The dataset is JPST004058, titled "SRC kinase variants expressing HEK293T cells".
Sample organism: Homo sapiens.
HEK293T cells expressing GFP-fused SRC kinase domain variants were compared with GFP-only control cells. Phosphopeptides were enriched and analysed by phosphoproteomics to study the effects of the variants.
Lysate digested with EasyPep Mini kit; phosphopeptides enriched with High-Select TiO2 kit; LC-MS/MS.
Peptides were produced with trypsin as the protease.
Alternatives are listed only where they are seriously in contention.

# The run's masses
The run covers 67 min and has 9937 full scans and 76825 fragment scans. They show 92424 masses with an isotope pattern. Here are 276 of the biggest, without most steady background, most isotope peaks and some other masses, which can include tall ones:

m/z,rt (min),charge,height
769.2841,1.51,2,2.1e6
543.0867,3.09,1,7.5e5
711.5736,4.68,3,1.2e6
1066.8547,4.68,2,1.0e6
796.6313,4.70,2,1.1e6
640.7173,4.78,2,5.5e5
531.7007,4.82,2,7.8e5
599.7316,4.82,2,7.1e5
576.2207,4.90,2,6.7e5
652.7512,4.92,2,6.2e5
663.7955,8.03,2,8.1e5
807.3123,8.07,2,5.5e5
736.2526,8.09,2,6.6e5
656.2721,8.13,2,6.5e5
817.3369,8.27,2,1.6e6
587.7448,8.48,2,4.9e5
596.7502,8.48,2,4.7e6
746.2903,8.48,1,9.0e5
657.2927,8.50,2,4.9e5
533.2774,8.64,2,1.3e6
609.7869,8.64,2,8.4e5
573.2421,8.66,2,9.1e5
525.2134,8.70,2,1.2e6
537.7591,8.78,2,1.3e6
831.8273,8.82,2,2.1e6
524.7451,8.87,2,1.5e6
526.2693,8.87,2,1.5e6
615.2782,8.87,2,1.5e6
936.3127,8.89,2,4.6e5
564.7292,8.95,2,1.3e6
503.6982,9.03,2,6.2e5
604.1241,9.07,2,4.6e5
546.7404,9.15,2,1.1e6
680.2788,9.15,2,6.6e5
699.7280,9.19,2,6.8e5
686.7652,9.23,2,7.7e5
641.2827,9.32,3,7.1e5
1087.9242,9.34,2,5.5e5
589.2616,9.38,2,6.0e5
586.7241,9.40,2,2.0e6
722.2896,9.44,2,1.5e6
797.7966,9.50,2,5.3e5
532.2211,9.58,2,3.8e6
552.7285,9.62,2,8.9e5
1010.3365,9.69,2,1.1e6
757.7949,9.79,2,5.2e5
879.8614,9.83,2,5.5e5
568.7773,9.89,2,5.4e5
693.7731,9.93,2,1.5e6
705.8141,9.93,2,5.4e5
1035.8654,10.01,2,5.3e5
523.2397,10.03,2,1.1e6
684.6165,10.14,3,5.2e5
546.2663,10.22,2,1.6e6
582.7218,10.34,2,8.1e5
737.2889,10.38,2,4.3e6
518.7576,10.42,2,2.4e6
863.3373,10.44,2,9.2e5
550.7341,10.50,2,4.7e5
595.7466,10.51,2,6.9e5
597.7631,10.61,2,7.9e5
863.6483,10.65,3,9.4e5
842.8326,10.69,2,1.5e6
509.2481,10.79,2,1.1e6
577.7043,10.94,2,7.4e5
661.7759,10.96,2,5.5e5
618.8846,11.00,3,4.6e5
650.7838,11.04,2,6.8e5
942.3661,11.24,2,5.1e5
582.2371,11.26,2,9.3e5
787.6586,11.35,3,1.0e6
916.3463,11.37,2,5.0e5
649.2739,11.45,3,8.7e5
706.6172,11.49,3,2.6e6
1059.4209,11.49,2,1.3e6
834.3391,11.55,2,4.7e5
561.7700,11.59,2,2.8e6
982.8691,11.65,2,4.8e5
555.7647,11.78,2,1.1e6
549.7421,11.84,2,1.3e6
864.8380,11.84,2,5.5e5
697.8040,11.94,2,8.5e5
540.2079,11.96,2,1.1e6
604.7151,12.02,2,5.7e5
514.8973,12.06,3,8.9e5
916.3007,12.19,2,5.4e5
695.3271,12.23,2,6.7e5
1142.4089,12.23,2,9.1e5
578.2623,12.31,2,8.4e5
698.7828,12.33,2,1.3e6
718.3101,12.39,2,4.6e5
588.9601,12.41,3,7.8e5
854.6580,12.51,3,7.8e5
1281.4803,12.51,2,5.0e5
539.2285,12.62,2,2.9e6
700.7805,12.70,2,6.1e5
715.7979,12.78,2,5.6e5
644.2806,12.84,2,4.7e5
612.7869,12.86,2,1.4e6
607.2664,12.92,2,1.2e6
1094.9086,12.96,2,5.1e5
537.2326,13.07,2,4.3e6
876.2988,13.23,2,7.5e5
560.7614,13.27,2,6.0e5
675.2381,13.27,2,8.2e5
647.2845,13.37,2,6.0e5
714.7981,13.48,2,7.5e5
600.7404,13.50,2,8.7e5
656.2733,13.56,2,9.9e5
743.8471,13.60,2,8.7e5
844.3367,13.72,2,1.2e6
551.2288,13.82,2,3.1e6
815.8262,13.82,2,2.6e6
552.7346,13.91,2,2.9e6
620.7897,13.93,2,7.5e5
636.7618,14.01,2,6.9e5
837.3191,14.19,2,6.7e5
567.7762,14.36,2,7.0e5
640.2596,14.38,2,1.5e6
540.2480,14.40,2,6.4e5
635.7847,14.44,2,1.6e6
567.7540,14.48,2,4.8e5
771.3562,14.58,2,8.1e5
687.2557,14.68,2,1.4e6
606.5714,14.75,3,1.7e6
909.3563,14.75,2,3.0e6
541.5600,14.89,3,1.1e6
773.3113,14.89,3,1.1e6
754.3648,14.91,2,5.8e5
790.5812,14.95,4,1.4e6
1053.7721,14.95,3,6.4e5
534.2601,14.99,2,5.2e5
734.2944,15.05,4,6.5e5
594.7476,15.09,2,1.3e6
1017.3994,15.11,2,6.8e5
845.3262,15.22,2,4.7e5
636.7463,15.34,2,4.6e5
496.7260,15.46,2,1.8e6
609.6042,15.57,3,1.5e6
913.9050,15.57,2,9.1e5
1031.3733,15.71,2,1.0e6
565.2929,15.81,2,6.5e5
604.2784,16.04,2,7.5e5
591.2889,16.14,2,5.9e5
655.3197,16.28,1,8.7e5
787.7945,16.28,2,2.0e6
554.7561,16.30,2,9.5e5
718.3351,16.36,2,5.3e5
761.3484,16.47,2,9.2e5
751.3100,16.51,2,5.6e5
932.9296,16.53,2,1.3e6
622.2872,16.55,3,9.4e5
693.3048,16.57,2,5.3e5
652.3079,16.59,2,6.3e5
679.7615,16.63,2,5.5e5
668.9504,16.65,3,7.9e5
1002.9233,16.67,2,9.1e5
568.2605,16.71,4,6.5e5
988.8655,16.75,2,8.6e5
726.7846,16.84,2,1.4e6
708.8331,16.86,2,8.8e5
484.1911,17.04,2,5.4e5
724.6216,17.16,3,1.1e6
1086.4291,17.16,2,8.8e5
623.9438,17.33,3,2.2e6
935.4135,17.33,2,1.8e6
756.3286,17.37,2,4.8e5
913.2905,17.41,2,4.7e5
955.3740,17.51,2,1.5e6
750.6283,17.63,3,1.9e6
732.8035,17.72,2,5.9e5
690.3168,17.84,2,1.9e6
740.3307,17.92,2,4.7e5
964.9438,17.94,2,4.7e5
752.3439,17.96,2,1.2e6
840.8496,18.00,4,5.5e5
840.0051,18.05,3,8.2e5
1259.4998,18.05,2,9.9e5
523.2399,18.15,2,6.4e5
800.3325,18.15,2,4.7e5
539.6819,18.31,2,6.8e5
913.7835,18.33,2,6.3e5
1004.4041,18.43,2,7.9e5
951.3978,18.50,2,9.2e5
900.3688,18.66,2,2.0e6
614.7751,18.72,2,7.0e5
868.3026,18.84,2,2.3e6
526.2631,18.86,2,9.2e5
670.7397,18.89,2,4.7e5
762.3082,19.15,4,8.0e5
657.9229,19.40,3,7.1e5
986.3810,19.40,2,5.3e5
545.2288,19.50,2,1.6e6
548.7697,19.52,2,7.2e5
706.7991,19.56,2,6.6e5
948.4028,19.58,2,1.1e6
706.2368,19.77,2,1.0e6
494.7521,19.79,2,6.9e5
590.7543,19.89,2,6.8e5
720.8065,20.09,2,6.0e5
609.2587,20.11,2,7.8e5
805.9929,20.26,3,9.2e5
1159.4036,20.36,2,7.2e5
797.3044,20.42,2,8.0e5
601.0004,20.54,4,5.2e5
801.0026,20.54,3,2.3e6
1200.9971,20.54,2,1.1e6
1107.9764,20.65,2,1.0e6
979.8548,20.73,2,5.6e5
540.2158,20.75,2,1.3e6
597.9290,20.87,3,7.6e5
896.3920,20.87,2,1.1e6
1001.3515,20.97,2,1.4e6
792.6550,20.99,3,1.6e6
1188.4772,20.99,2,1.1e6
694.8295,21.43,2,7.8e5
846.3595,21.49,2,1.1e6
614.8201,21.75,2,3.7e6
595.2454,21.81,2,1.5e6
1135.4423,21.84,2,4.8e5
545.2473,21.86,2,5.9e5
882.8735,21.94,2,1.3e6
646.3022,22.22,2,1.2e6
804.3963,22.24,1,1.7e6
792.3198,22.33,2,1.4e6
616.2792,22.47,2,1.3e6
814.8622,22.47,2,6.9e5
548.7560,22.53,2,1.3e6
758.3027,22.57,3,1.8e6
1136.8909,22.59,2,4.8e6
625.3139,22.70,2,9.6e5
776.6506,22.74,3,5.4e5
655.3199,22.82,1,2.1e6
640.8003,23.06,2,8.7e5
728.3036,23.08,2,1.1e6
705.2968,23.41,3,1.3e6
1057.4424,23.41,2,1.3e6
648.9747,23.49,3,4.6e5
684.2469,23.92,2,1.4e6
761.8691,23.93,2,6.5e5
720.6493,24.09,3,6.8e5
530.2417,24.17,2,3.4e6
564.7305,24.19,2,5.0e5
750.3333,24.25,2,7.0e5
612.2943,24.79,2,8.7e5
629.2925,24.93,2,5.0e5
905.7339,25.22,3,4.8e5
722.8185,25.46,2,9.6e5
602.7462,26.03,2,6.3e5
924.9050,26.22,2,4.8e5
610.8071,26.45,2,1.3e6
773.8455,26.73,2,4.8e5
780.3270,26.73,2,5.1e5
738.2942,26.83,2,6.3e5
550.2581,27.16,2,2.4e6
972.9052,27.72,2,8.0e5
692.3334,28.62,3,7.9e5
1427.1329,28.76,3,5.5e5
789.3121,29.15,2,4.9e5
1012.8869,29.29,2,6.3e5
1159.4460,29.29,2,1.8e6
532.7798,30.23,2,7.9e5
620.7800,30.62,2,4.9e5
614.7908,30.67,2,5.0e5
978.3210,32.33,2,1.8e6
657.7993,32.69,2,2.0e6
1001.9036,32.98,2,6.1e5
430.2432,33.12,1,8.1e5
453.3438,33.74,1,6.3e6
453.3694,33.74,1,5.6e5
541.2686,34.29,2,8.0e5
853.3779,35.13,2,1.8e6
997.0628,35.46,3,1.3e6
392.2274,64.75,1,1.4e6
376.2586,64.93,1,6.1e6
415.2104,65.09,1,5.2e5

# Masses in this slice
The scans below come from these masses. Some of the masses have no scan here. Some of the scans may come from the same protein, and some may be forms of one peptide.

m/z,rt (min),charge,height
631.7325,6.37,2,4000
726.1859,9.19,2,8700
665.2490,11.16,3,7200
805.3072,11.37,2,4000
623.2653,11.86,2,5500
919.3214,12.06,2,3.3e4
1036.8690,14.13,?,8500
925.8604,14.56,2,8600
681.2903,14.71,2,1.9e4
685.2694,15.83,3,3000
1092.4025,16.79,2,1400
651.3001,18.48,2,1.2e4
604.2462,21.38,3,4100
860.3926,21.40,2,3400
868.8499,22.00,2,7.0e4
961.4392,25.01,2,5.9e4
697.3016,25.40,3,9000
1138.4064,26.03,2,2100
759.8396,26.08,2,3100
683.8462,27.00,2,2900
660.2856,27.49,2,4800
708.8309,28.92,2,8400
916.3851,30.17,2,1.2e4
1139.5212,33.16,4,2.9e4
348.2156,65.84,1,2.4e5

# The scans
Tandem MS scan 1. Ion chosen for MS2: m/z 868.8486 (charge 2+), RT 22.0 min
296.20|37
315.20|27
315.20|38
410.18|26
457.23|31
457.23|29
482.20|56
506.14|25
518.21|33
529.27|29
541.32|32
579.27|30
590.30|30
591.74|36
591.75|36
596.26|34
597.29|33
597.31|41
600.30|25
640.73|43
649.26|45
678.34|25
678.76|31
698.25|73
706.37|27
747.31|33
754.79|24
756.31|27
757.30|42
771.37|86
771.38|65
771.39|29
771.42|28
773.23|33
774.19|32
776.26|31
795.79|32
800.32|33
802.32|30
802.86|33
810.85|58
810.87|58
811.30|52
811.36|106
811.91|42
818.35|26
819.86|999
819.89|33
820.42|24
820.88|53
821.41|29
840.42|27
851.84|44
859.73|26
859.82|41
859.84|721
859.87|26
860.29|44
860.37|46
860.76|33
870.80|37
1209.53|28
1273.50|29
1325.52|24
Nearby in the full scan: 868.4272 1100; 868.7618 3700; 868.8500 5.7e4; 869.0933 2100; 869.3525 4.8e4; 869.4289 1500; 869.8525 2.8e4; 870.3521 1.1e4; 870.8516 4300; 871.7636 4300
Peak annotations: 597.29: b6-H3PO4, 819.86: precursor-H3PO4++, 859.84: precursor-H2O++
Proposed sequence: TET[+79.9663]PSVSSSLYS[+79.9663]YR
Chance of being right: 10%
Could also be: TET[+79.9663]PSVS[+79.9663]SSLYSYR (confidence 5%); TET[+79.9663]PSVSS[+79.9663]SLYSYR (confidence 5%); TET[+79.9663]PSVSSS[+79.9663]LYSYR (confidence 5%)
Too few site-determining ions to place the modification firmly.

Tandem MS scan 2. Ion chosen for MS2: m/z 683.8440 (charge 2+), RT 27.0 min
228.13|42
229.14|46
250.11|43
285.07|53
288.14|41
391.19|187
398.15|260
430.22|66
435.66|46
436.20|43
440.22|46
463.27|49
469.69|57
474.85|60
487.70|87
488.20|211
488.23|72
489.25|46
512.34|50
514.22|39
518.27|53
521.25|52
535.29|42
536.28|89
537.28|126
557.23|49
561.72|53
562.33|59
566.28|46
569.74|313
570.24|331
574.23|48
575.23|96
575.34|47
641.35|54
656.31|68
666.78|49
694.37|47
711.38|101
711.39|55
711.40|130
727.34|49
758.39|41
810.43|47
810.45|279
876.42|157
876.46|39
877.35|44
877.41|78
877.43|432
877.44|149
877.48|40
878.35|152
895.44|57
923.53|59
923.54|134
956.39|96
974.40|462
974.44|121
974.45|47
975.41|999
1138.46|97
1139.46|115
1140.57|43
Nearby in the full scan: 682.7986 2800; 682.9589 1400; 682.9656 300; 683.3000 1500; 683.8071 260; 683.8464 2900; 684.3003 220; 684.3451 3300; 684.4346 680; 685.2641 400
Peak annotations: 711.38: y6, 810.45: y7 +V, 923.53: y8 +I, 562.33: y10++ +SL, 557.23: b4, 656.31: b5 +V, 727.34: b6 +A, 974.45: b8-H2O, 488.23: b8-NH3++
Proposed sequence: Y[+79.9663]SLIVAQHVEK
Chance of being right: 65%
Could also be: YS[+79.9663]LIVAQHVEK (confidence 25%)
Too few site-determining ions to place the modification firmly.

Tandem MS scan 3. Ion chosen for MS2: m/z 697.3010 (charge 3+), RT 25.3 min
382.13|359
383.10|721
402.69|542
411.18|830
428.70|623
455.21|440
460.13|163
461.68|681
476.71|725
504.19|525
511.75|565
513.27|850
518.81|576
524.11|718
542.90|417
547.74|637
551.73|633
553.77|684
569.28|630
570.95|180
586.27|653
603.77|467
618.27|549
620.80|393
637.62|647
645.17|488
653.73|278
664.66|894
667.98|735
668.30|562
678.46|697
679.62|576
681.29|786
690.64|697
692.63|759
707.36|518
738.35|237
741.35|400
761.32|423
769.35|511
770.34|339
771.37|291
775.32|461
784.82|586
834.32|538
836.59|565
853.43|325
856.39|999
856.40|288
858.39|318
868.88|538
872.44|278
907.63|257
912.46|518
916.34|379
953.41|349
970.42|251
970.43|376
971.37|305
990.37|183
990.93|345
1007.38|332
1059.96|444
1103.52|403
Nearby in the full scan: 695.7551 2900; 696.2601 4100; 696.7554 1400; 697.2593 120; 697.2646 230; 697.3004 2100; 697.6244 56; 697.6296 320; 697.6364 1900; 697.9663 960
Peak annotations: 668.30: y6, 769.35: y7 +T, 856.39: y8 +S, 428.70: y8++, 970.42: y9 +N, 1007.38: b10, 504.19: b10++, 872.44: y9-H3PO4, 953.41: y9-NH3, 476.71: y9-H2O++, 455.21: b10-H3PO4++, 511.75: b11-H3PO4++, 551.73: b11-H2O++, 775.32: b16-NH3++
Proposed sequence: STPSHGS[+79.9663]VSSLNSTGSLS[+79.9663]PK
Chance of being right: 40%
Could also be: ST[+79.9663]PSHGSVSSLNSTGSLS[+79.9663]PK (confidence 10%); S[+79.9663]TPSHGSVSSLNSTGSLS[+79.9663]PK (confidence 10%); STPSHGSVS[+79.9663]SLNSTGSLS[+79.9663]PK (confidence 10%)
Too few site-determining ions to place the modification firmly.

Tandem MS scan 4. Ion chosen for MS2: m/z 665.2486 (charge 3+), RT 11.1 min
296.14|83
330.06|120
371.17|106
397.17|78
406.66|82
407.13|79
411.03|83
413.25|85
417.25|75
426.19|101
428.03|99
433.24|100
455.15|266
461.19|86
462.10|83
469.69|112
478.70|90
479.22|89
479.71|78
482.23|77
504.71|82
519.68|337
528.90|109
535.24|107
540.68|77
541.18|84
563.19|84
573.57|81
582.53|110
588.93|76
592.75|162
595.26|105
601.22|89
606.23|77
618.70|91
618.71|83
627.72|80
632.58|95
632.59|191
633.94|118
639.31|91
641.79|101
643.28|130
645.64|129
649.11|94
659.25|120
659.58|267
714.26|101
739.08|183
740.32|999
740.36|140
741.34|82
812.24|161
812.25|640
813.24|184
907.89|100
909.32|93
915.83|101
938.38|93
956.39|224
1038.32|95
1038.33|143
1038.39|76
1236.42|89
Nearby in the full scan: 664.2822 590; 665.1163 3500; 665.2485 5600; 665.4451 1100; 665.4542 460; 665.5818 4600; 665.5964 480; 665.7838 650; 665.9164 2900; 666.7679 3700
Peak annotations: 643.28: y5, 740.32: y6 +P, 956.39: y8 +SE, 478.70: y8++, 812.25: b6, 455.15: b7++ +P, 1038.33: b8 +E, 519.68: b8++, 563.19: b9++ +S, 627.72: b10++ +E, 426.19: y7-H2O++, 938.38: y8-H2O, 469.69: y8-H2O++, 714.26: b6-H3PO4, 1236.42: b10-H2O, 618.70: b10-H2O++, 632.59: precursor-H3PO4+++, 659.25: precursor-H2O+++, 659.58: precursor-NH3+++
Proposed sequence: RES[+79.9663]EDDPESEPDDHEK
Chance of being right: 90%

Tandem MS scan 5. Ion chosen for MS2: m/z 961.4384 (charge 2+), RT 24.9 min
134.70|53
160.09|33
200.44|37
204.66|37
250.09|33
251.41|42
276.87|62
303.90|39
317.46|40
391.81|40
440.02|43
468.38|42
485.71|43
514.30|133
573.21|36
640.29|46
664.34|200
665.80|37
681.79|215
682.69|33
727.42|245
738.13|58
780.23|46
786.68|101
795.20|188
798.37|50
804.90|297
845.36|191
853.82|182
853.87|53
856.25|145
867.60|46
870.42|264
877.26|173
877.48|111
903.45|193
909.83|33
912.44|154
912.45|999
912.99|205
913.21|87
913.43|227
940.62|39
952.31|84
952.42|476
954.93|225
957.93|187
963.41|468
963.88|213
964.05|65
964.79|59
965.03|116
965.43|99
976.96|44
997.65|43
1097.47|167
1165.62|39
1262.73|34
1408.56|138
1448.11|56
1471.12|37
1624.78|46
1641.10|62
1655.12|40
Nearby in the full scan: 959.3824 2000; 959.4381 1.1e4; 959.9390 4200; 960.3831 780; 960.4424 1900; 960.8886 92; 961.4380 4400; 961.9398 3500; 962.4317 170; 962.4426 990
Peak annotations: 514.30: y4, 727.42: y6 +GR, 913.43: b10, 1408.56: b14, 640.29: b7-H2O, 798.37: b9-H2O, 1097.47: b12-H3PO4, 912.45: precursor-H3PO4++, 952.42: precursor-H2O++
Proposed sequence: APSDSSLGTPS[+79.9663]DGRPELR
Chance of being right: 20%
Could also be: APS[+79.9663]DSSLGTPSDGRPELR (confidence 15%); APSDSSLGT[+79.9663]PSDGRPELR (confidence 10%); APSDSS[+79.9663]LGTPSDGRPELR (confidence 10%)
Too few site-determining ions to place the modification firmly.

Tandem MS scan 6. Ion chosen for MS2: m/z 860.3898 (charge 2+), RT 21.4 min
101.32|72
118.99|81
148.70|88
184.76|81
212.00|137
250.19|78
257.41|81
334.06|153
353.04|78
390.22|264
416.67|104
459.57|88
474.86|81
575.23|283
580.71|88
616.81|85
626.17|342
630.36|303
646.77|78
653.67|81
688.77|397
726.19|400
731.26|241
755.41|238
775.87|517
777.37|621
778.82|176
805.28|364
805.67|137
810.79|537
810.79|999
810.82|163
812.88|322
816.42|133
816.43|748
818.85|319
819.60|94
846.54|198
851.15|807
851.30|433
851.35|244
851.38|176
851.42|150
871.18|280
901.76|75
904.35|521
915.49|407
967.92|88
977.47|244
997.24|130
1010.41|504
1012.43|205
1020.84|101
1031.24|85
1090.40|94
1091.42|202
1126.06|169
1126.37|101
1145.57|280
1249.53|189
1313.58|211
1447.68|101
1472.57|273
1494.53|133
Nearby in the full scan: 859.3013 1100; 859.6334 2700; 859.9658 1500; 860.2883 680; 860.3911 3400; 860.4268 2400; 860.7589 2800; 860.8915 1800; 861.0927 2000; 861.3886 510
Peak annotations: 630.36: y5, 816.42: y7 +GE, 915.49: y8 +V, 1145.57: y10 +TE, 805.28: b8, 904.35: b9 +V, 1090.40: b11 +GE, 1313.58: b13-H2O, 851.38: precursor-H2O++
Proposed sequence: DGTDGETEVGEIQQNK
Chance of being right: 90%

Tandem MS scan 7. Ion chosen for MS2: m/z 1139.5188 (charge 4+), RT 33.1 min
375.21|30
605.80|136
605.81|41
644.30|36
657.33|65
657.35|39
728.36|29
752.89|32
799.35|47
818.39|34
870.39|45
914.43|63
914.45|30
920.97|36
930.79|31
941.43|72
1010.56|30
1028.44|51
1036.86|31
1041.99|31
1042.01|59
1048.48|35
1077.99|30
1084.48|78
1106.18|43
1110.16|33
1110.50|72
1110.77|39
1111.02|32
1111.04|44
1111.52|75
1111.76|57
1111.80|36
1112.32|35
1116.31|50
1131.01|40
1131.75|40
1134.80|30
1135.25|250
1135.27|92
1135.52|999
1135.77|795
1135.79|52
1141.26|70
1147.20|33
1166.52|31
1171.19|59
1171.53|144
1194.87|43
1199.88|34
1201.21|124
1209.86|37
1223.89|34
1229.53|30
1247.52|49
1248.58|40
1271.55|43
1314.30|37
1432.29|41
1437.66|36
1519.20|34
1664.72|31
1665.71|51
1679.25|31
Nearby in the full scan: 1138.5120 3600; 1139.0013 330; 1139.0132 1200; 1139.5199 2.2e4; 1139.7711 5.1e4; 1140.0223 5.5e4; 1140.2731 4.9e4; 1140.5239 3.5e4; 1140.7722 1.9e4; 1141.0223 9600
Peak annotations: nothing assigned
Proposed sequence: no confident match

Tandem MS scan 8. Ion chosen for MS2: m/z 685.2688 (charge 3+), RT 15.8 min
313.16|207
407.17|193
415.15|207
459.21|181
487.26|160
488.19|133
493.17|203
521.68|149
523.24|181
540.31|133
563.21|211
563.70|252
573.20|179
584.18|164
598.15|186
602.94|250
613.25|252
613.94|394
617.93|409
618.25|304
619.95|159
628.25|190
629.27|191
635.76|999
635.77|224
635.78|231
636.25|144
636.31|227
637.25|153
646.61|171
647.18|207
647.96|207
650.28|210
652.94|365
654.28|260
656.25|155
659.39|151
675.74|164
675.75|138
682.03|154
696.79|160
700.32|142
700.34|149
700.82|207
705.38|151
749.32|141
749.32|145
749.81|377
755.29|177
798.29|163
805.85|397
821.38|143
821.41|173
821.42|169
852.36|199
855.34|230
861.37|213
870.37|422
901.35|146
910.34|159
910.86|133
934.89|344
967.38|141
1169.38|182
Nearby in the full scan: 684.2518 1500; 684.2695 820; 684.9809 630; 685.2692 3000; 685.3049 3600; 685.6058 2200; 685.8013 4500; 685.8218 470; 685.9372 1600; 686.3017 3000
Peak annotations: 650.28: y11++, 798.29: y13++ +S[+79.9663]E, 613.25: y15+++ +EI, 656.25: y16+++ +E, 459.21: b4, 540.31: y5-NH3, 749.32: y13-H3PO4++, 805.85: y14-H3PO4++, 870.37: y15-H3PO4++, 910.34: y15-H2O++, 910.86: y15-NH3++, 934.89: y16-H3PO4++, 1169.38: b10-H3PO4
Proposed sequence: SEEIS[+79.9663]ESES[+79.9663]EETNAPKK
Chance of being right: 40%
Could also be: SEEIS[+79.9663]ES[+79.9663]ESEETNAPKK (confidence 20%); SEEIS[+79.9663]ESESEET[+79.9663]NAPKK (confidence 10%); SEEISES[+79.9663]ES[+79.9663]EETNAPKK (confidence 10%)
Too few site-determining ions to place the modification firmly.

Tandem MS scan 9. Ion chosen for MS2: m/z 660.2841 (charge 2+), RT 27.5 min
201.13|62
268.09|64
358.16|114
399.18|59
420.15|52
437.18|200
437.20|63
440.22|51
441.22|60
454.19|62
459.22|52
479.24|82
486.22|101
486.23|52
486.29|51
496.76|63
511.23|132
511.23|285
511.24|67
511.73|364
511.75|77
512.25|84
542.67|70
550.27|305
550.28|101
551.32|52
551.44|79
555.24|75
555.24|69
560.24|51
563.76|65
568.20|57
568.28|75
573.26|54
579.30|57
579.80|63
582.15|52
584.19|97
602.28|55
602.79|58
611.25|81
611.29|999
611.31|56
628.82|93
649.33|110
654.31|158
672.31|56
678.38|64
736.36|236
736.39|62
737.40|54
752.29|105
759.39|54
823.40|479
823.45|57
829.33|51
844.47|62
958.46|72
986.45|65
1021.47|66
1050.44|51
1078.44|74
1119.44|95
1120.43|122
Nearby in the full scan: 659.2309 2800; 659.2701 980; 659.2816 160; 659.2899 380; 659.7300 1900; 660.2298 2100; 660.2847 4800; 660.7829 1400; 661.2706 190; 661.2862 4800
Peak annotations: 437.18: y3 +M[+15.9949]DR, 550.27: y4 +I, 649.33: y5 +V, 736.36: y6 +S, 823.40: y7 +S, 1119.44: y9 +S[+79.9663]E, 584.19: b5, 420.15: y3-NH3, 1021.47: y9-H3PO4, 511.23: y9-H3PO4++, 399.18: b4-H3PO4, 486.22: b5-H3PO4, 573.26: b6-H3PO4, 672.31: b7-H3PO4, 752.29: b7-H2O, 611.29: precursor-H3PO4++, 511.73: y9-H3PO4++ 13C
Proposed sequence: SLS[+79.9663]ESSVIM[+15.9949]DR
Chance of being right: 98%

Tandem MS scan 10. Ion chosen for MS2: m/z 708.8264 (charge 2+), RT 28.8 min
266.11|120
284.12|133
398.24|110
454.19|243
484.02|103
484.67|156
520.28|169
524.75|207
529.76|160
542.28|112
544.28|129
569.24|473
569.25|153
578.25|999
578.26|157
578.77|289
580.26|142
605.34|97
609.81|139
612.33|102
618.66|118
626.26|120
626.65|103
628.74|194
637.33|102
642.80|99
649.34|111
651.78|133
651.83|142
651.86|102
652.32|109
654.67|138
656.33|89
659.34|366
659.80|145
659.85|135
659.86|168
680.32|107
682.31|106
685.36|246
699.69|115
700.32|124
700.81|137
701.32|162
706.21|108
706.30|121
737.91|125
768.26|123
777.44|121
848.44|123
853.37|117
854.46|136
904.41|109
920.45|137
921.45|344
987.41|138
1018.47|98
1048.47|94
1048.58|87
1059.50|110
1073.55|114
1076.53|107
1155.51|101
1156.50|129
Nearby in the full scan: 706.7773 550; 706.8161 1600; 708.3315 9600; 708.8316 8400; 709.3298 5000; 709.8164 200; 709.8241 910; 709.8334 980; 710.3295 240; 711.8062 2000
Peak annotations: nothing assigned
Proposed sequence: no reliable match

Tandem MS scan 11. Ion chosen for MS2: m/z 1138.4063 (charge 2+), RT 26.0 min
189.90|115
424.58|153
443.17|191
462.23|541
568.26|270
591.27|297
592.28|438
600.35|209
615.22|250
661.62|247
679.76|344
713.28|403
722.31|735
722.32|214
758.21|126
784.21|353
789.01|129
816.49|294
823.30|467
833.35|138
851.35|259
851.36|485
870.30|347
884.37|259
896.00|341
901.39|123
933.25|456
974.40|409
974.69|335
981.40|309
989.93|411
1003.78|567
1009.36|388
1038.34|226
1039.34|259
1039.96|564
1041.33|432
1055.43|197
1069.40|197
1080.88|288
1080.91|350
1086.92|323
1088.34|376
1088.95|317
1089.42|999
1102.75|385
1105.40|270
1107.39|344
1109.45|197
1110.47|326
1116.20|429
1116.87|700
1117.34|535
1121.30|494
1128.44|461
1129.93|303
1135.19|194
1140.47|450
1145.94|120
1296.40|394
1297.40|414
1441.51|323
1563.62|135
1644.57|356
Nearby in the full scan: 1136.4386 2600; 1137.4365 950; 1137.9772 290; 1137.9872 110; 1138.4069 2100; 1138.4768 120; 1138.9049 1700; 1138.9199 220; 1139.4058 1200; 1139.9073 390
Peak annotations: 462.23: y4, 591.27: y5 +E, 722.31: y6 +M, 851.35: y7 +E, 1109.45: y9 +EE, 615.22: b5, 1038.34: b8 +S[+79.9663]QQ, 1296.40: b10 +EE, 833.35: y7-H2O, 1563.62: y13-H3PO4, 1644.57: y13-NH3, 1009.36: y16-H2O++, 1069.40: b9-H3PO4, 1089.42: precursor-H3PO4++, 1297.40: b10 13C
Proposed sequence: [-17.0265]-QEEMNS[+79.9663]QQEEEEMETDAR
Chance of being right: 90%

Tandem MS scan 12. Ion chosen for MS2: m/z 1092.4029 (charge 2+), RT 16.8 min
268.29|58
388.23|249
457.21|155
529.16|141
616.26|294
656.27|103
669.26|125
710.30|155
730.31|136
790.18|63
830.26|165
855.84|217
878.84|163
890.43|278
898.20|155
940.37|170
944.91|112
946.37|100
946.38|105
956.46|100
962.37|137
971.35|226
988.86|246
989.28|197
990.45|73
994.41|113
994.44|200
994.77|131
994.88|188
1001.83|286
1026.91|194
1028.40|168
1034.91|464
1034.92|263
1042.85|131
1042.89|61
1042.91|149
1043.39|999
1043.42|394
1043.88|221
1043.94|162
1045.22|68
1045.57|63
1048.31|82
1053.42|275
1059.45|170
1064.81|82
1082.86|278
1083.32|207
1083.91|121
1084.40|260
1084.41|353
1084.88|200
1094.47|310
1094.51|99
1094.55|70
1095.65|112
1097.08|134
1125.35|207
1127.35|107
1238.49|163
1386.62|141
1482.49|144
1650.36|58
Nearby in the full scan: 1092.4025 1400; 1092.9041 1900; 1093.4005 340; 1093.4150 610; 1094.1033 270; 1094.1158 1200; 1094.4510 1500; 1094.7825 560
Peak annotations: 529.16: y4, 830.26: y7 +EGD, 1125.35: y9 +KS[+79.9663], 1482.49: y12 +EDI, 946.37: b9, 1059.45: b10 +I, 878.84: b16++, 669.26: b12-NH3++, 1043.42: precursor-H3PO4++
Proposed sequence: NEVNGTSEDIKS[+79.9663]EGDTQS[+79.9663]N
Chance of being right: 75%
Could also be: NEVNGTSEDIKS[+79.9663]EGDT[+79.9663]QSN (confidence 10%); NEVNGTSEDIKSEGDT[+79.9663]QS[+79.9663]N (confidence 5%)
Too few site-determining ions to place the modification firmly.

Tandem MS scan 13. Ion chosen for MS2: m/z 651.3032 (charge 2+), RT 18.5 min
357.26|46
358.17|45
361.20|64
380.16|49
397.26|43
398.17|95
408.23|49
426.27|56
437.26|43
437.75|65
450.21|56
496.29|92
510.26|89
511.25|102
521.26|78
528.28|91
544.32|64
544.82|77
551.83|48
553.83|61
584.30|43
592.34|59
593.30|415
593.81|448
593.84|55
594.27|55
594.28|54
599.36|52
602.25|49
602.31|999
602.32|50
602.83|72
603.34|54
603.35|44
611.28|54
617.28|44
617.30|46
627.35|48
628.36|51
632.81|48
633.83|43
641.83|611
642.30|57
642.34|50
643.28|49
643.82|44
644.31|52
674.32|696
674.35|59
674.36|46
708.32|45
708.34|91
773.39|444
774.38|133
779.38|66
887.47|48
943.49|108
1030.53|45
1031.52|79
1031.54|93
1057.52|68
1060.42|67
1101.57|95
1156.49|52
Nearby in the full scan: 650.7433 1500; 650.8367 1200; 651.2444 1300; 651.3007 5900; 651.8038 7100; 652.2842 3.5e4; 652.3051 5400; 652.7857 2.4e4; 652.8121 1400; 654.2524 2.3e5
Peak annotations: 357.26: y3 +PIK, 611.28: y5 +SS[+79.9663], 708.34: y6 +P, 779.38: y7 +A, 1060.42: y9 +NS[+79.9663], 594.27: b5, 426.27: y4-H3PO4, 496.29: b5-H3PO4, 1057.52: b10-H3PO4, 602.31: precursor-H3PO4++, 642.30: precursor-H2O++
Proposed sequence: KINS[+79.9663]APSS[+79.9663]PIK
Chance of being right: 70%
Could also be: KINS[+79.9663]APS[+79.9663]SPIK (confidence 30%)
Too few site-determining ions to place the modification firmly.
Likely interfering peptide: QAASGLVGQENAR, 2+, precursor 650.84. Ions: 528.28: b6, 617.30: y5, 627.35: b7, 674.32: y6, 773.39: y7, 1030.53: y10, 1101.57: y11

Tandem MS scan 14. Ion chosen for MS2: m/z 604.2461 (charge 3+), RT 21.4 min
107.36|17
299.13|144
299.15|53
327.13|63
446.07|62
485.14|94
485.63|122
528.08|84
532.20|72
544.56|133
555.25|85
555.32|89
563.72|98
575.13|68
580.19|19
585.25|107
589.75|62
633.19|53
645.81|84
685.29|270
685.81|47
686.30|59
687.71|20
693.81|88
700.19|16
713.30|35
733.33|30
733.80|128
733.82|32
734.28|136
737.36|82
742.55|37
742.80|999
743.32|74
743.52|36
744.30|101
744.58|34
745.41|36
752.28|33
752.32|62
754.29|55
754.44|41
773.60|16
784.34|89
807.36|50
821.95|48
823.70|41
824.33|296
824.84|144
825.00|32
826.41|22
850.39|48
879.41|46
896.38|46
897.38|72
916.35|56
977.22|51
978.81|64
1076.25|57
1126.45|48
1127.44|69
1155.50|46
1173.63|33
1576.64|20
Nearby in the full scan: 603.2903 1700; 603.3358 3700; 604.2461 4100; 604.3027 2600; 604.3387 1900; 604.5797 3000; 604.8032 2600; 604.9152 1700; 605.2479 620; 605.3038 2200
Peak annotations: 532.20: y4, 752.28: y6 +GY, 1126.45: y10, 563.72: y10++, 742.80: y13++ +DSR, 824.33: y14++ +Y, 327.13: b2 +YY, 685.29: b5 +DSR, 896.38: b8 +PGG, 733.80: y13-H2O++, 734.28: y13-NH3++, 299.13: a2
Proposed sequence: YYDSRPGGYGYGY[+79.9663]GR
Chance of being right: 75%
Could also be: YYDSRPGGYGY[+79.9663]GYGR (confidence 10%)
Too few site-determining ions to place the modification firmly.

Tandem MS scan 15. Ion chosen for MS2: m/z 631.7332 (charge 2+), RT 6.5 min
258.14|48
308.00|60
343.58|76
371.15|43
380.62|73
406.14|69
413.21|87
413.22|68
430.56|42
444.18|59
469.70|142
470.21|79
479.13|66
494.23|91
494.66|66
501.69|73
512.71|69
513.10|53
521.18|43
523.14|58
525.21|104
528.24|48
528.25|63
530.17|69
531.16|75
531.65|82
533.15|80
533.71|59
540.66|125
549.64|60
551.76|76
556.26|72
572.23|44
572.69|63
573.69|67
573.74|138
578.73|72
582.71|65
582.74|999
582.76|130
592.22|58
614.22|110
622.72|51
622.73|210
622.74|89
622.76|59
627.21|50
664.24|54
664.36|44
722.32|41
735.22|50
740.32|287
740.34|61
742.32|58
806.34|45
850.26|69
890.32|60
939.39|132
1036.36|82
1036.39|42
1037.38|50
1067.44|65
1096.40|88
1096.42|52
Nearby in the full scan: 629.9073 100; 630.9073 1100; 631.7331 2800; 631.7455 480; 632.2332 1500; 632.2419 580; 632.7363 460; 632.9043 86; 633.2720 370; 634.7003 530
Peak annotations: 413.21: y3 +HEK, 528.24: y4 +D, 740.32: y6 +PD, 1036.36: y8 +S[+79.9663]E, 523.14: b4, 735.22: b6 +PD, 850.26: b7 +D, 258.14: y2-H2O, 722.32: y6-H2O, 469.70: y8-H3PO4++, 1067.44: y9-H3PO4, 582.74: precursor-H3PO4++, 622.73: precursor-H2O++
Proposed sequence: PES[+79.9663]EPDDHEK
Chance of being right: 99%

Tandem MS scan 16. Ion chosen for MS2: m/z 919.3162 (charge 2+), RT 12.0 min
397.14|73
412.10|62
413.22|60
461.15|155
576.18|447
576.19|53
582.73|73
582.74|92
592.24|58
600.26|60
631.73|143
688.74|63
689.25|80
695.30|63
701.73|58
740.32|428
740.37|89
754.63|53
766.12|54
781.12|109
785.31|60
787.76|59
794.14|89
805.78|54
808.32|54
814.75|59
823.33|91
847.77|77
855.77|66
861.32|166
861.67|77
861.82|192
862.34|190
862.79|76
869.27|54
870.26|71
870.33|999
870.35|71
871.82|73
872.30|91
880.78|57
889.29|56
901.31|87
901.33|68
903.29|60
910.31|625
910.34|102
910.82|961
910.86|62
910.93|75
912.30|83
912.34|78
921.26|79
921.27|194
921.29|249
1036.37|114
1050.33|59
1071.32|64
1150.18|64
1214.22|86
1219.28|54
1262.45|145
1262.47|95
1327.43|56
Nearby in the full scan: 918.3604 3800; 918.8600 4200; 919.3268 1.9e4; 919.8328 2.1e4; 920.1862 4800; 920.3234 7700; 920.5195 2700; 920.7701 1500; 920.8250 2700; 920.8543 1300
Compared with scan 15, the neutral mass is about 575.17 Da heavier. Shared peaks include scan 15's y3, y6 and y8.
Peak annotations: 413.22: y3 +HEK, 740.32: y6 +PDD, 1036.37: y8 +S[+79.9663]E, 1262.45: y10 +PE, 631.73: y10++, 689.25: y11++ +D, 461.15: b4, 576.18: b5 +D, 582.74: y10-H3PO4++, 1327.43: b12-H3PO4, 870.33: precursor-H3PO4++, 910.31: precursor-H2O++, 910.82: precursor-NH3++
Proposed sequence: ESEDDPES[+79.9663]EPDDHEK
Chance of being right: 90%

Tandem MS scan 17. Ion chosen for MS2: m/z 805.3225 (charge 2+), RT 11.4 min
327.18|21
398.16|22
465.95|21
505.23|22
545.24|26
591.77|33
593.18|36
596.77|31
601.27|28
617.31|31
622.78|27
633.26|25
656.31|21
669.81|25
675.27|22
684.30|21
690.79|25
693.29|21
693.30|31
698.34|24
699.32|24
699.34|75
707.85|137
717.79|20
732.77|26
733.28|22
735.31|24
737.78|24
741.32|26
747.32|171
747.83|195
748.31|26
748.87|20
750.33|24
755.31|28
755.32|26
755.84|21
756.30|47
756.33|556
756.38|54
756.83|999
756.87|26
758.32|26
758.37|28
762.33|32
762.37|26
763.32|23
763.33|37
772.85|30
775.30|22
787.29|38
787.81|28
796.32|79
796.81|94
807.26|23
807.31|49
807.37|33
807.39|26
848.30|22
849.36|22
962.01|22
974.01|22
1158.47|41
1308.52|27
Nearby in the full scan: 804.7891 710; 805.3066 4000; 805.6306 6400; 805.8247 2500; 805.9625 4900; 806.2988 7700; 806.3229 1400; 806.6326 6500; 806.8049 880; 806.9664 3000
Peak annotations: 848.30: y8, 1158.47: y12, 762.33: b8, 849.36: b9 +S, 750.33: y8-H3PO4, 1308.52: b14-H3PO4, 756.33: precursor-H3PO4++, 796.32: precursor-H2O++, 796.81: precursor-NH3++, 756.83: precursor-H3PO4++ 13C
Proposed sequence: GRAS[+79.9663]PGGVSTSSS[+79.9663]DGK
Chance of being right: 40%
Could also be: GRAS[+79.9663]PGGVSTSS[+79.9663]SDGK (confidence 20%); GRAS[+79.9663]PGGVSTS[+79.9663]SSDGK (confidence 20%); GRAS[+79.9663]PGGVST[+79.9663]SSSDGK (confidence 5%)
Too few site-determining ions to place the modification firmly.

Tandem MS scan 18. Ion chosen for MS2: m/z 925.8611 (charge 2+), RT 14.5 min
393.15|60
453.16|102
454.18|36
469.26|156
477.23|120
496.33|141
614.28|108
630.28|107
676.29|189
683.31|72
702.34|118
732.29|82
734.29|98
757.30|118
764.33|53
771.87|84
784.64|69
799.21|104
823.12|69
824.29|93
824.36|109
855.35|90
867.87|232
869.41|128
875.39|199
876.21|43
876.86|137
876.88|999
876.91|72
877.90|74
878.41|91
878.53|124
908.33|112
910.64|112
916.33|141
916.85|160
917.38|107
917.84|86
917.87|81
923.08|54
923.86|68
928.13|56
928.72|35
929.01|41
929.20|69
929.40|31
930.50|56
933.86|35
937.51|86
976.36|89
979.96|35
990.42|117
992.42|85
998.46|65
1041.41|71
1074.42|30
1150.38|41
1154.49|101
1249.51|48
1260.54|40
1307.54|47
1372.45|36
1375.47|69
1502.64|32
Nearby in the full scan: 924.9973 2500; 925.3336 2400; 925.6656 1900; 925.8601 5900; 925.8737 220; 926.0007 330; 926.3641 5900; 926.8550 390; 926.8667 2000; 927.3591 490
Peak annotations: 477.23: y4, 614.28: y5 +H, 875.39: y8 +SSS, 990.42: y9 +D, 1150.38: b10, 683.31: y6-H2O, 630.28: y12-H3PO4++, 734.29: y13-H2O++, 1502.64: y14-H3PO4, 676.29: b6-H3PO4, 876.88: precursor-H3PO4++, 916.85: precursor-H2O++
Proposed sequence: SYDQS[+79.9663]LSDSSSHSQDK
Chance of being right: 45%
Could also be: S[+79.9663]YDQSLSDSSSHSQDK (confidence 25%); SYDQSLS[+79.9663]DSSSHSQDK (confidence 25%)
Too few site-determining ions to place the modification firmly.

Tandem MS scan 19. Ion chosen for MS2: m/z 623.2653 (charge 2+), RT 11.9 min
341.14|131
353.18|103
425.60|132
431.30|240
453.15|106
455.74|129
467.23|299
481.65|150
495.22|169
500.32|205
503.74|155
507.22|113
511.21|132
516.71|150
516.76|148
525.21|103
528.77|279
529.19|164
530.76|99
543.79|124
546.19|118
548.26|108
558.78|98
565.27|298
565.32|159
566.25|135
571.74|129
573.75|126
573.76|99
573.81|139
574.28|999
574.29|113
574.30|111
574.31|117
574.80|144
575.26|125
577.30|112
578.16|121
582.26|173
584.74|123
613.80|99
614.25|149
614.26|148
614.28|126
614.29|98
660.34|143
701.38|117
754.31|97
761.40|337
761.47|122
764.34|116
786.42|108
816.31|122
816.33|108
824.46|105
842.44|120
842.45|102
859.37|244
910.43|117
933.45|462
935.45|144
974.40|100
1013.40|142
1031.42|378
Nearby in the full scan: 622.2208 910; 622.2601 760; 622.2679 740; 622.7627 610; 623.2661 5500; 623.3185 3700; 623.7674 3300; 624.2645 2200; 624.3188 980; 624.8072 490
Peak annotations: 431.30: y4, 859.37: y7 +TC[+57.0215]S[+79.9663], 974.40: y8 +D, 1031.42: y9 +G, 500.32: y5-H3PO4, 660.34: y6-H3PO4, 761.40: y7-H3PO4, 933.45: y9-H3PO4, 1013.40: y9-H2O, 467.23: y9-H3PO4++, 507.22: y9-H2O++, 516.76: y10-H3PO4++, 816.31: b8-H3PO4, 574.28: precursor-H3PO4++, 614.26: precursor-H2O++
Proposed sequence: DVGDTC[+57.0215]S[+79.9663]VGKK
Chance of being right: 98%

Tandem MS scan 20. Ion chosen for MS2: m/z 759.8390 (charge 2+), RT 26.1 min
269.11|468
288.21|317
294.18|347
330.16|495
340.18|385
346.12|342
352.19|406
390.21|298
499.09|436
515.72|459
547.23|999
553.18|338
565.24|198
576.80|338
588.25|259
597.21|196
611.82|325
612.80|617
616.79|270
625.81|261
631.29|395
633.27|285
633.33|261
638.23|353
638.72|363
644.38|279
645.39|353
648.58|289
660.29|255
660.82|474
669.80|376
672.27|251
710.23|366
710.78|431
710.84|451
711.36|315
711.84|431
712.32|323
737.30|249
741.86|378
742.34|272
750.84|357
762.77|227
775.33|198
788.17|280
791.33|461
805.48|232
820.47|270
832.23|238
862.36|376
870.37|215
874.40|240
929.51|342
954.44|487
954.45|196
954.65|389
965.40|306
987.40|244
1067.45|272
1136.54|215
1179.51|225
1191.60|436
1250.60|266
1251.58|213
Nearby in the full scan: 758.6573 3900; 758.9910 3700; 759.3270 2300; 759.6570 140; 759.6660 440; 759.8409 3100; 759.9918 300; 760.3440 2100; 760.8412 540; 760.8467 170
Peak annotations: 269.11: y2 +SY, 954.44: y9, 565.24: b5, 791.33: b7 +PE, 965.40: b9 +SS, 1179.51: b11 +TI, 547.23: b5-H2O, 576.80: b12-H3PO4++, 616.79: b12-H2O++, 660.29: b13-H2O++, 710.84: precursor-H3PO4++, 750.84: precursor-H2O++
Proposed sequence: AKS[+79.9663]PTPESSTIASY
Chance of being right: 55%

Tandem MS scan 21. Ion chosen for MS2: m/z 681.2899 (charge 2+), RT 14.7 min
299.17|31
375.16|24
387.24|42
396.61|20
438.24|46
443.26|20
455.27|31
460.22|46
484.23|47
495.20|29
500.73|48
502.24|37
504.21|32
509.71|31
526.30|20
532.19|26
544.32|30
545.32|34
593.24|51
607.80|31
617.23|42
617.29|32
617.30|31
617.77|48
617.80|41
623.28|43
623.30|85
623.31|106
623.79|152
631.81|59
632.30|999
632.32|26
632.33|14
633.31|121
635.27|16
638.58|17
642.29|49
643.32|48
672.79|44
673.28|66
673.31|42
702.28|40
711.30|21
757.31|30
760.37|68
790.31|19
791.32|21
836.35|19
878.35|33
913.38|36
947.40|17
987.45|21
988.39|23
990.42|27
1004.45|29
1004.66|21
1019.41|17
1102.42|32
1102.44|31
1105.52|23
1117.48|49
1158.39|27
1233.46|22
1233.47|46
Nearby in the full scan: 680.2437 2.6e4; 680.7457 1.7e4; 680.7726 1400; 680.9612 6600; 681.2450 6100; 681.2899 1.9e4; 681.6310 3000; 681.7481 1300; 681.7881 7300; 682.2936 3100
Peak annotations: 642.29: y6, 757.31: y7 +D, 1102.42: y10 +DET, 1233.47: y11 +M, 617.23: y11++, 375.16: b3 +KMD, 504.21: b4 +E, 791.32: b7 +TDA, 878.35: b8 +S, 544.32: y6-H3PO4, 760.37: y8-H3PO4, 1004.45: y10-H3PO4, 702.28: b6-H2O, 509.71: b10-H3PO4++, 1117.48: b11-H3PO4, 632.30: precursor-H3PO4++
Proposed sequence: KMDETDASS[+79.9663]AVK
Chance of being right: 95%

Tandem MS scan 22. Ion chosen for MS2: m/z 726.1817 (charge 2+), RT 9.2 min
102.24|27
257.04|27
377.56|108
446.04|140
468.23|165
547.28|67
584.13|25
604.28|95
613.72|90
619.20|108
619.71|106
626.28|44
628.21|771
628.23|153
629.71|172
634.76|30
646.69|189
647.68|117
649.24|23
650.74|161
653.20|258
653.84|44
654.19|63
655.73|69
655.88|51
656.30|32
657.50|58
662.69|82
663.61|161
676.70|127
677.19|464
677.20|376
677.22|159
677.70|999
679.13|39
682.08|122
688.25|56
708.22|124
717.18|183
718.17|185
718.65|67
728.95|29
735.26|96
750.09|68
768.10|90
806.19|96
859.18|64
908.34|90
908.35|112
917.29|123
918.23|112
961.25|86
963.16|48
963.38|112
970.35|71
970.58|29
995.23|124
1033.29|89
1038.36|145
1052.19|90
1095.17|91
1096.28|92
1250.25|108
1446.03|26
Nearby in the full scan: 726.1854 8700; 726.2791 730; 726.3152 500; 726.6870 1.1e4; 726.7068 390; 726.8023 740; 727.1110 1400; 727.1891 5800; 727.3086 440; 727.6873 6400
Peak annotations: nothing assigned
Proposed sequence: none found

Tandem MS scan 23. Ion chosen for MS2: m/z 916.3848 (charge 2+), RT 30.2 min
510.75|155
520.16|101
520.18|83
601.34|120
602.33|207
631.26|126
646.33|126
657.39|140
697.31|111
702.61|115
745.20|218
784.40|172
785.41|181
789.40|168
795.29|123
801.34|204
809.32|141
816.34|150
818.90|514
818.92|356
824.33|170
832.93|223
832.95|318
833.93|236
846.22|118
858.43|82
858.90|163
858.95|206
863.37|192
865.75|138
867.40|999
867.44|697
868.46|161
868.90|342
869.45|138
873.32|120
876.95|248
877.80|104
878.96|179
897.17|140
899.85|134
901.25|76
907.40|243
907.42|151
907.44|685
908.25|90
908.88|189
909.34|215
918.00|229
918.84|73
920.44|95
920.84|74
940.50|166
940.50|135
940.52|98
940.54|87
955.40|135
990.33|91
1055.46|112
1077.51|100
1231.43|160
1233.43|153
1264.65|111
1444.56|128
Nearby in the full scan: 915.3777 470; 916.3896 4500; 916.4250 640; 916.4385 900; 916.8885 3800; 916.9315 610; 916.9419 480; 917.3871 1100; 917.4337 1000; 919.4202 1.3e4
Peak annotations: 601.34: y5, 940.50: y8 +PEL, 1231.43: b11, 867.40: precursor-H3PO4++
Proposed sequence: RATGDGS[+79.9663]S[+79.9663]PELPSLER
Chance of being right: 45%
Could also be: RAT[+79.9663]GDGSS[+79.9663]PELPSLER (confidence 10%)
Too few site-determining ions to place the modification firmly.

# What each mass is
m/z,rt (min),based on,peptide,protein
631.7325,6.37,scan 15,PES[+79.9663]EPDDHEK,GCFC2
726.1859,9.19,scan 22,unknown,-
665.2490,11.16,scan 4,RES[+79.9663]EDDPESEPDDHEK,GCFC2
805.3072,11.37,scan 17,GRAS[+79.9663]PGGVSTSSS[+79.9663]DGK (site uncertain),ATN1
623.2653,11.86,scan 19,DVGDTC[+57.0215]S[+79.9663]VGKK,KNOP1
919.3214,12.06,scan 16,ESEDDPES[+79.9663]EPDDHEK,GCFC2
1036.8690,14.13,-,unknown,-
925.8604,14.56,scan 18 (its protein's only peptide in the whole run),SYDQS[+79.9663]LSDSSSHSQDK (site uncertain),MLLT10 (rests on one peptide)
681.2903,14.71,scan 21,KMDETDASS[+79.9663]AVK,TARDBP
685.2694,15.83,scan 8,SEEIS[+79.9663]ESES[+79.9663]EETNAPKK (only a guess),"ATN1, if the peptide is right"
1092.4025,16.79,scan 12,NEVNGTSEDIKS[+79.9663]EGDTQS[+79.9663]N (site uncertain),LUC7L3
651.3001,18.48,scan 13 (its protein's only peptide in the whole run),KINS[+79.9663]APSS[+79.9663]PIK (site uncertain),E2F8 (rests on one peptide)
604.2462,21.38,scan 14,YYDSRPGGYGYGY[+79.9663]GR (site uncertain),RBM3
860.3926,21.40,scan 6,DGTDGETEVGEIQQNK,ZCCHC8
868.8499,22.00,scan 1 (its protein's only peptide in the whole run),TET[+79.9663]PSVSSSLYS[+79.9663]YR (only a guess),"ALMS1, if the peptide is right (rests on one peptide)"
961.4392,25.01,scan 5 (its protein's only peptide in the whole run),APSDSSLGTPS[+79.9663]DGRPELR (only a guess),"TRIP10, if the peptide is right (rests on one peptide)"
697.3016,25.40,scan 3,STPSHGS[+79.9663]VSSLNSTGSLS[+79.9663]PK (only a guess),"EPS15L1, if the peptide is right"
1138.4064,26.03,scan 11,[-17.0265]-QEEMNS[+79.9663]QQEEEEMETDAR,SF3B2
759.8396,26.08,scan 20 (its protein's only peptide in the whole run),AKS[+79.9663]PTPESSTIASY (uncertain),"PLEKHA5, if the peptide is right (rests on one peptide)"
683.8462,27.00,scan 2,Y[+79.9663]SLIVAQHVEK (site uncertain),GOLGA4
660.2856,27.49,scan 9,SLS[+79.9663]ESSVIM[+15.9949]DR,ZNF106
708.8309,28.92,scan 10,unknown,-
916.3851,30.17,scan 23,RATGDGS[+79.9663]S[+79.9663]PELPSLER (only a guess),"ZNF106, if the peptide is right"
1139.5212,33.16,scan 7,unknown,-
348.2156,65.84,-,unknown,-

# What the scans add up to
- Scans 4, 15 and 16: 3 peptides of Intron Large complex component GCFC2 (GCFC2, P16383). These scans cover residues 172-187 of its 781 residues.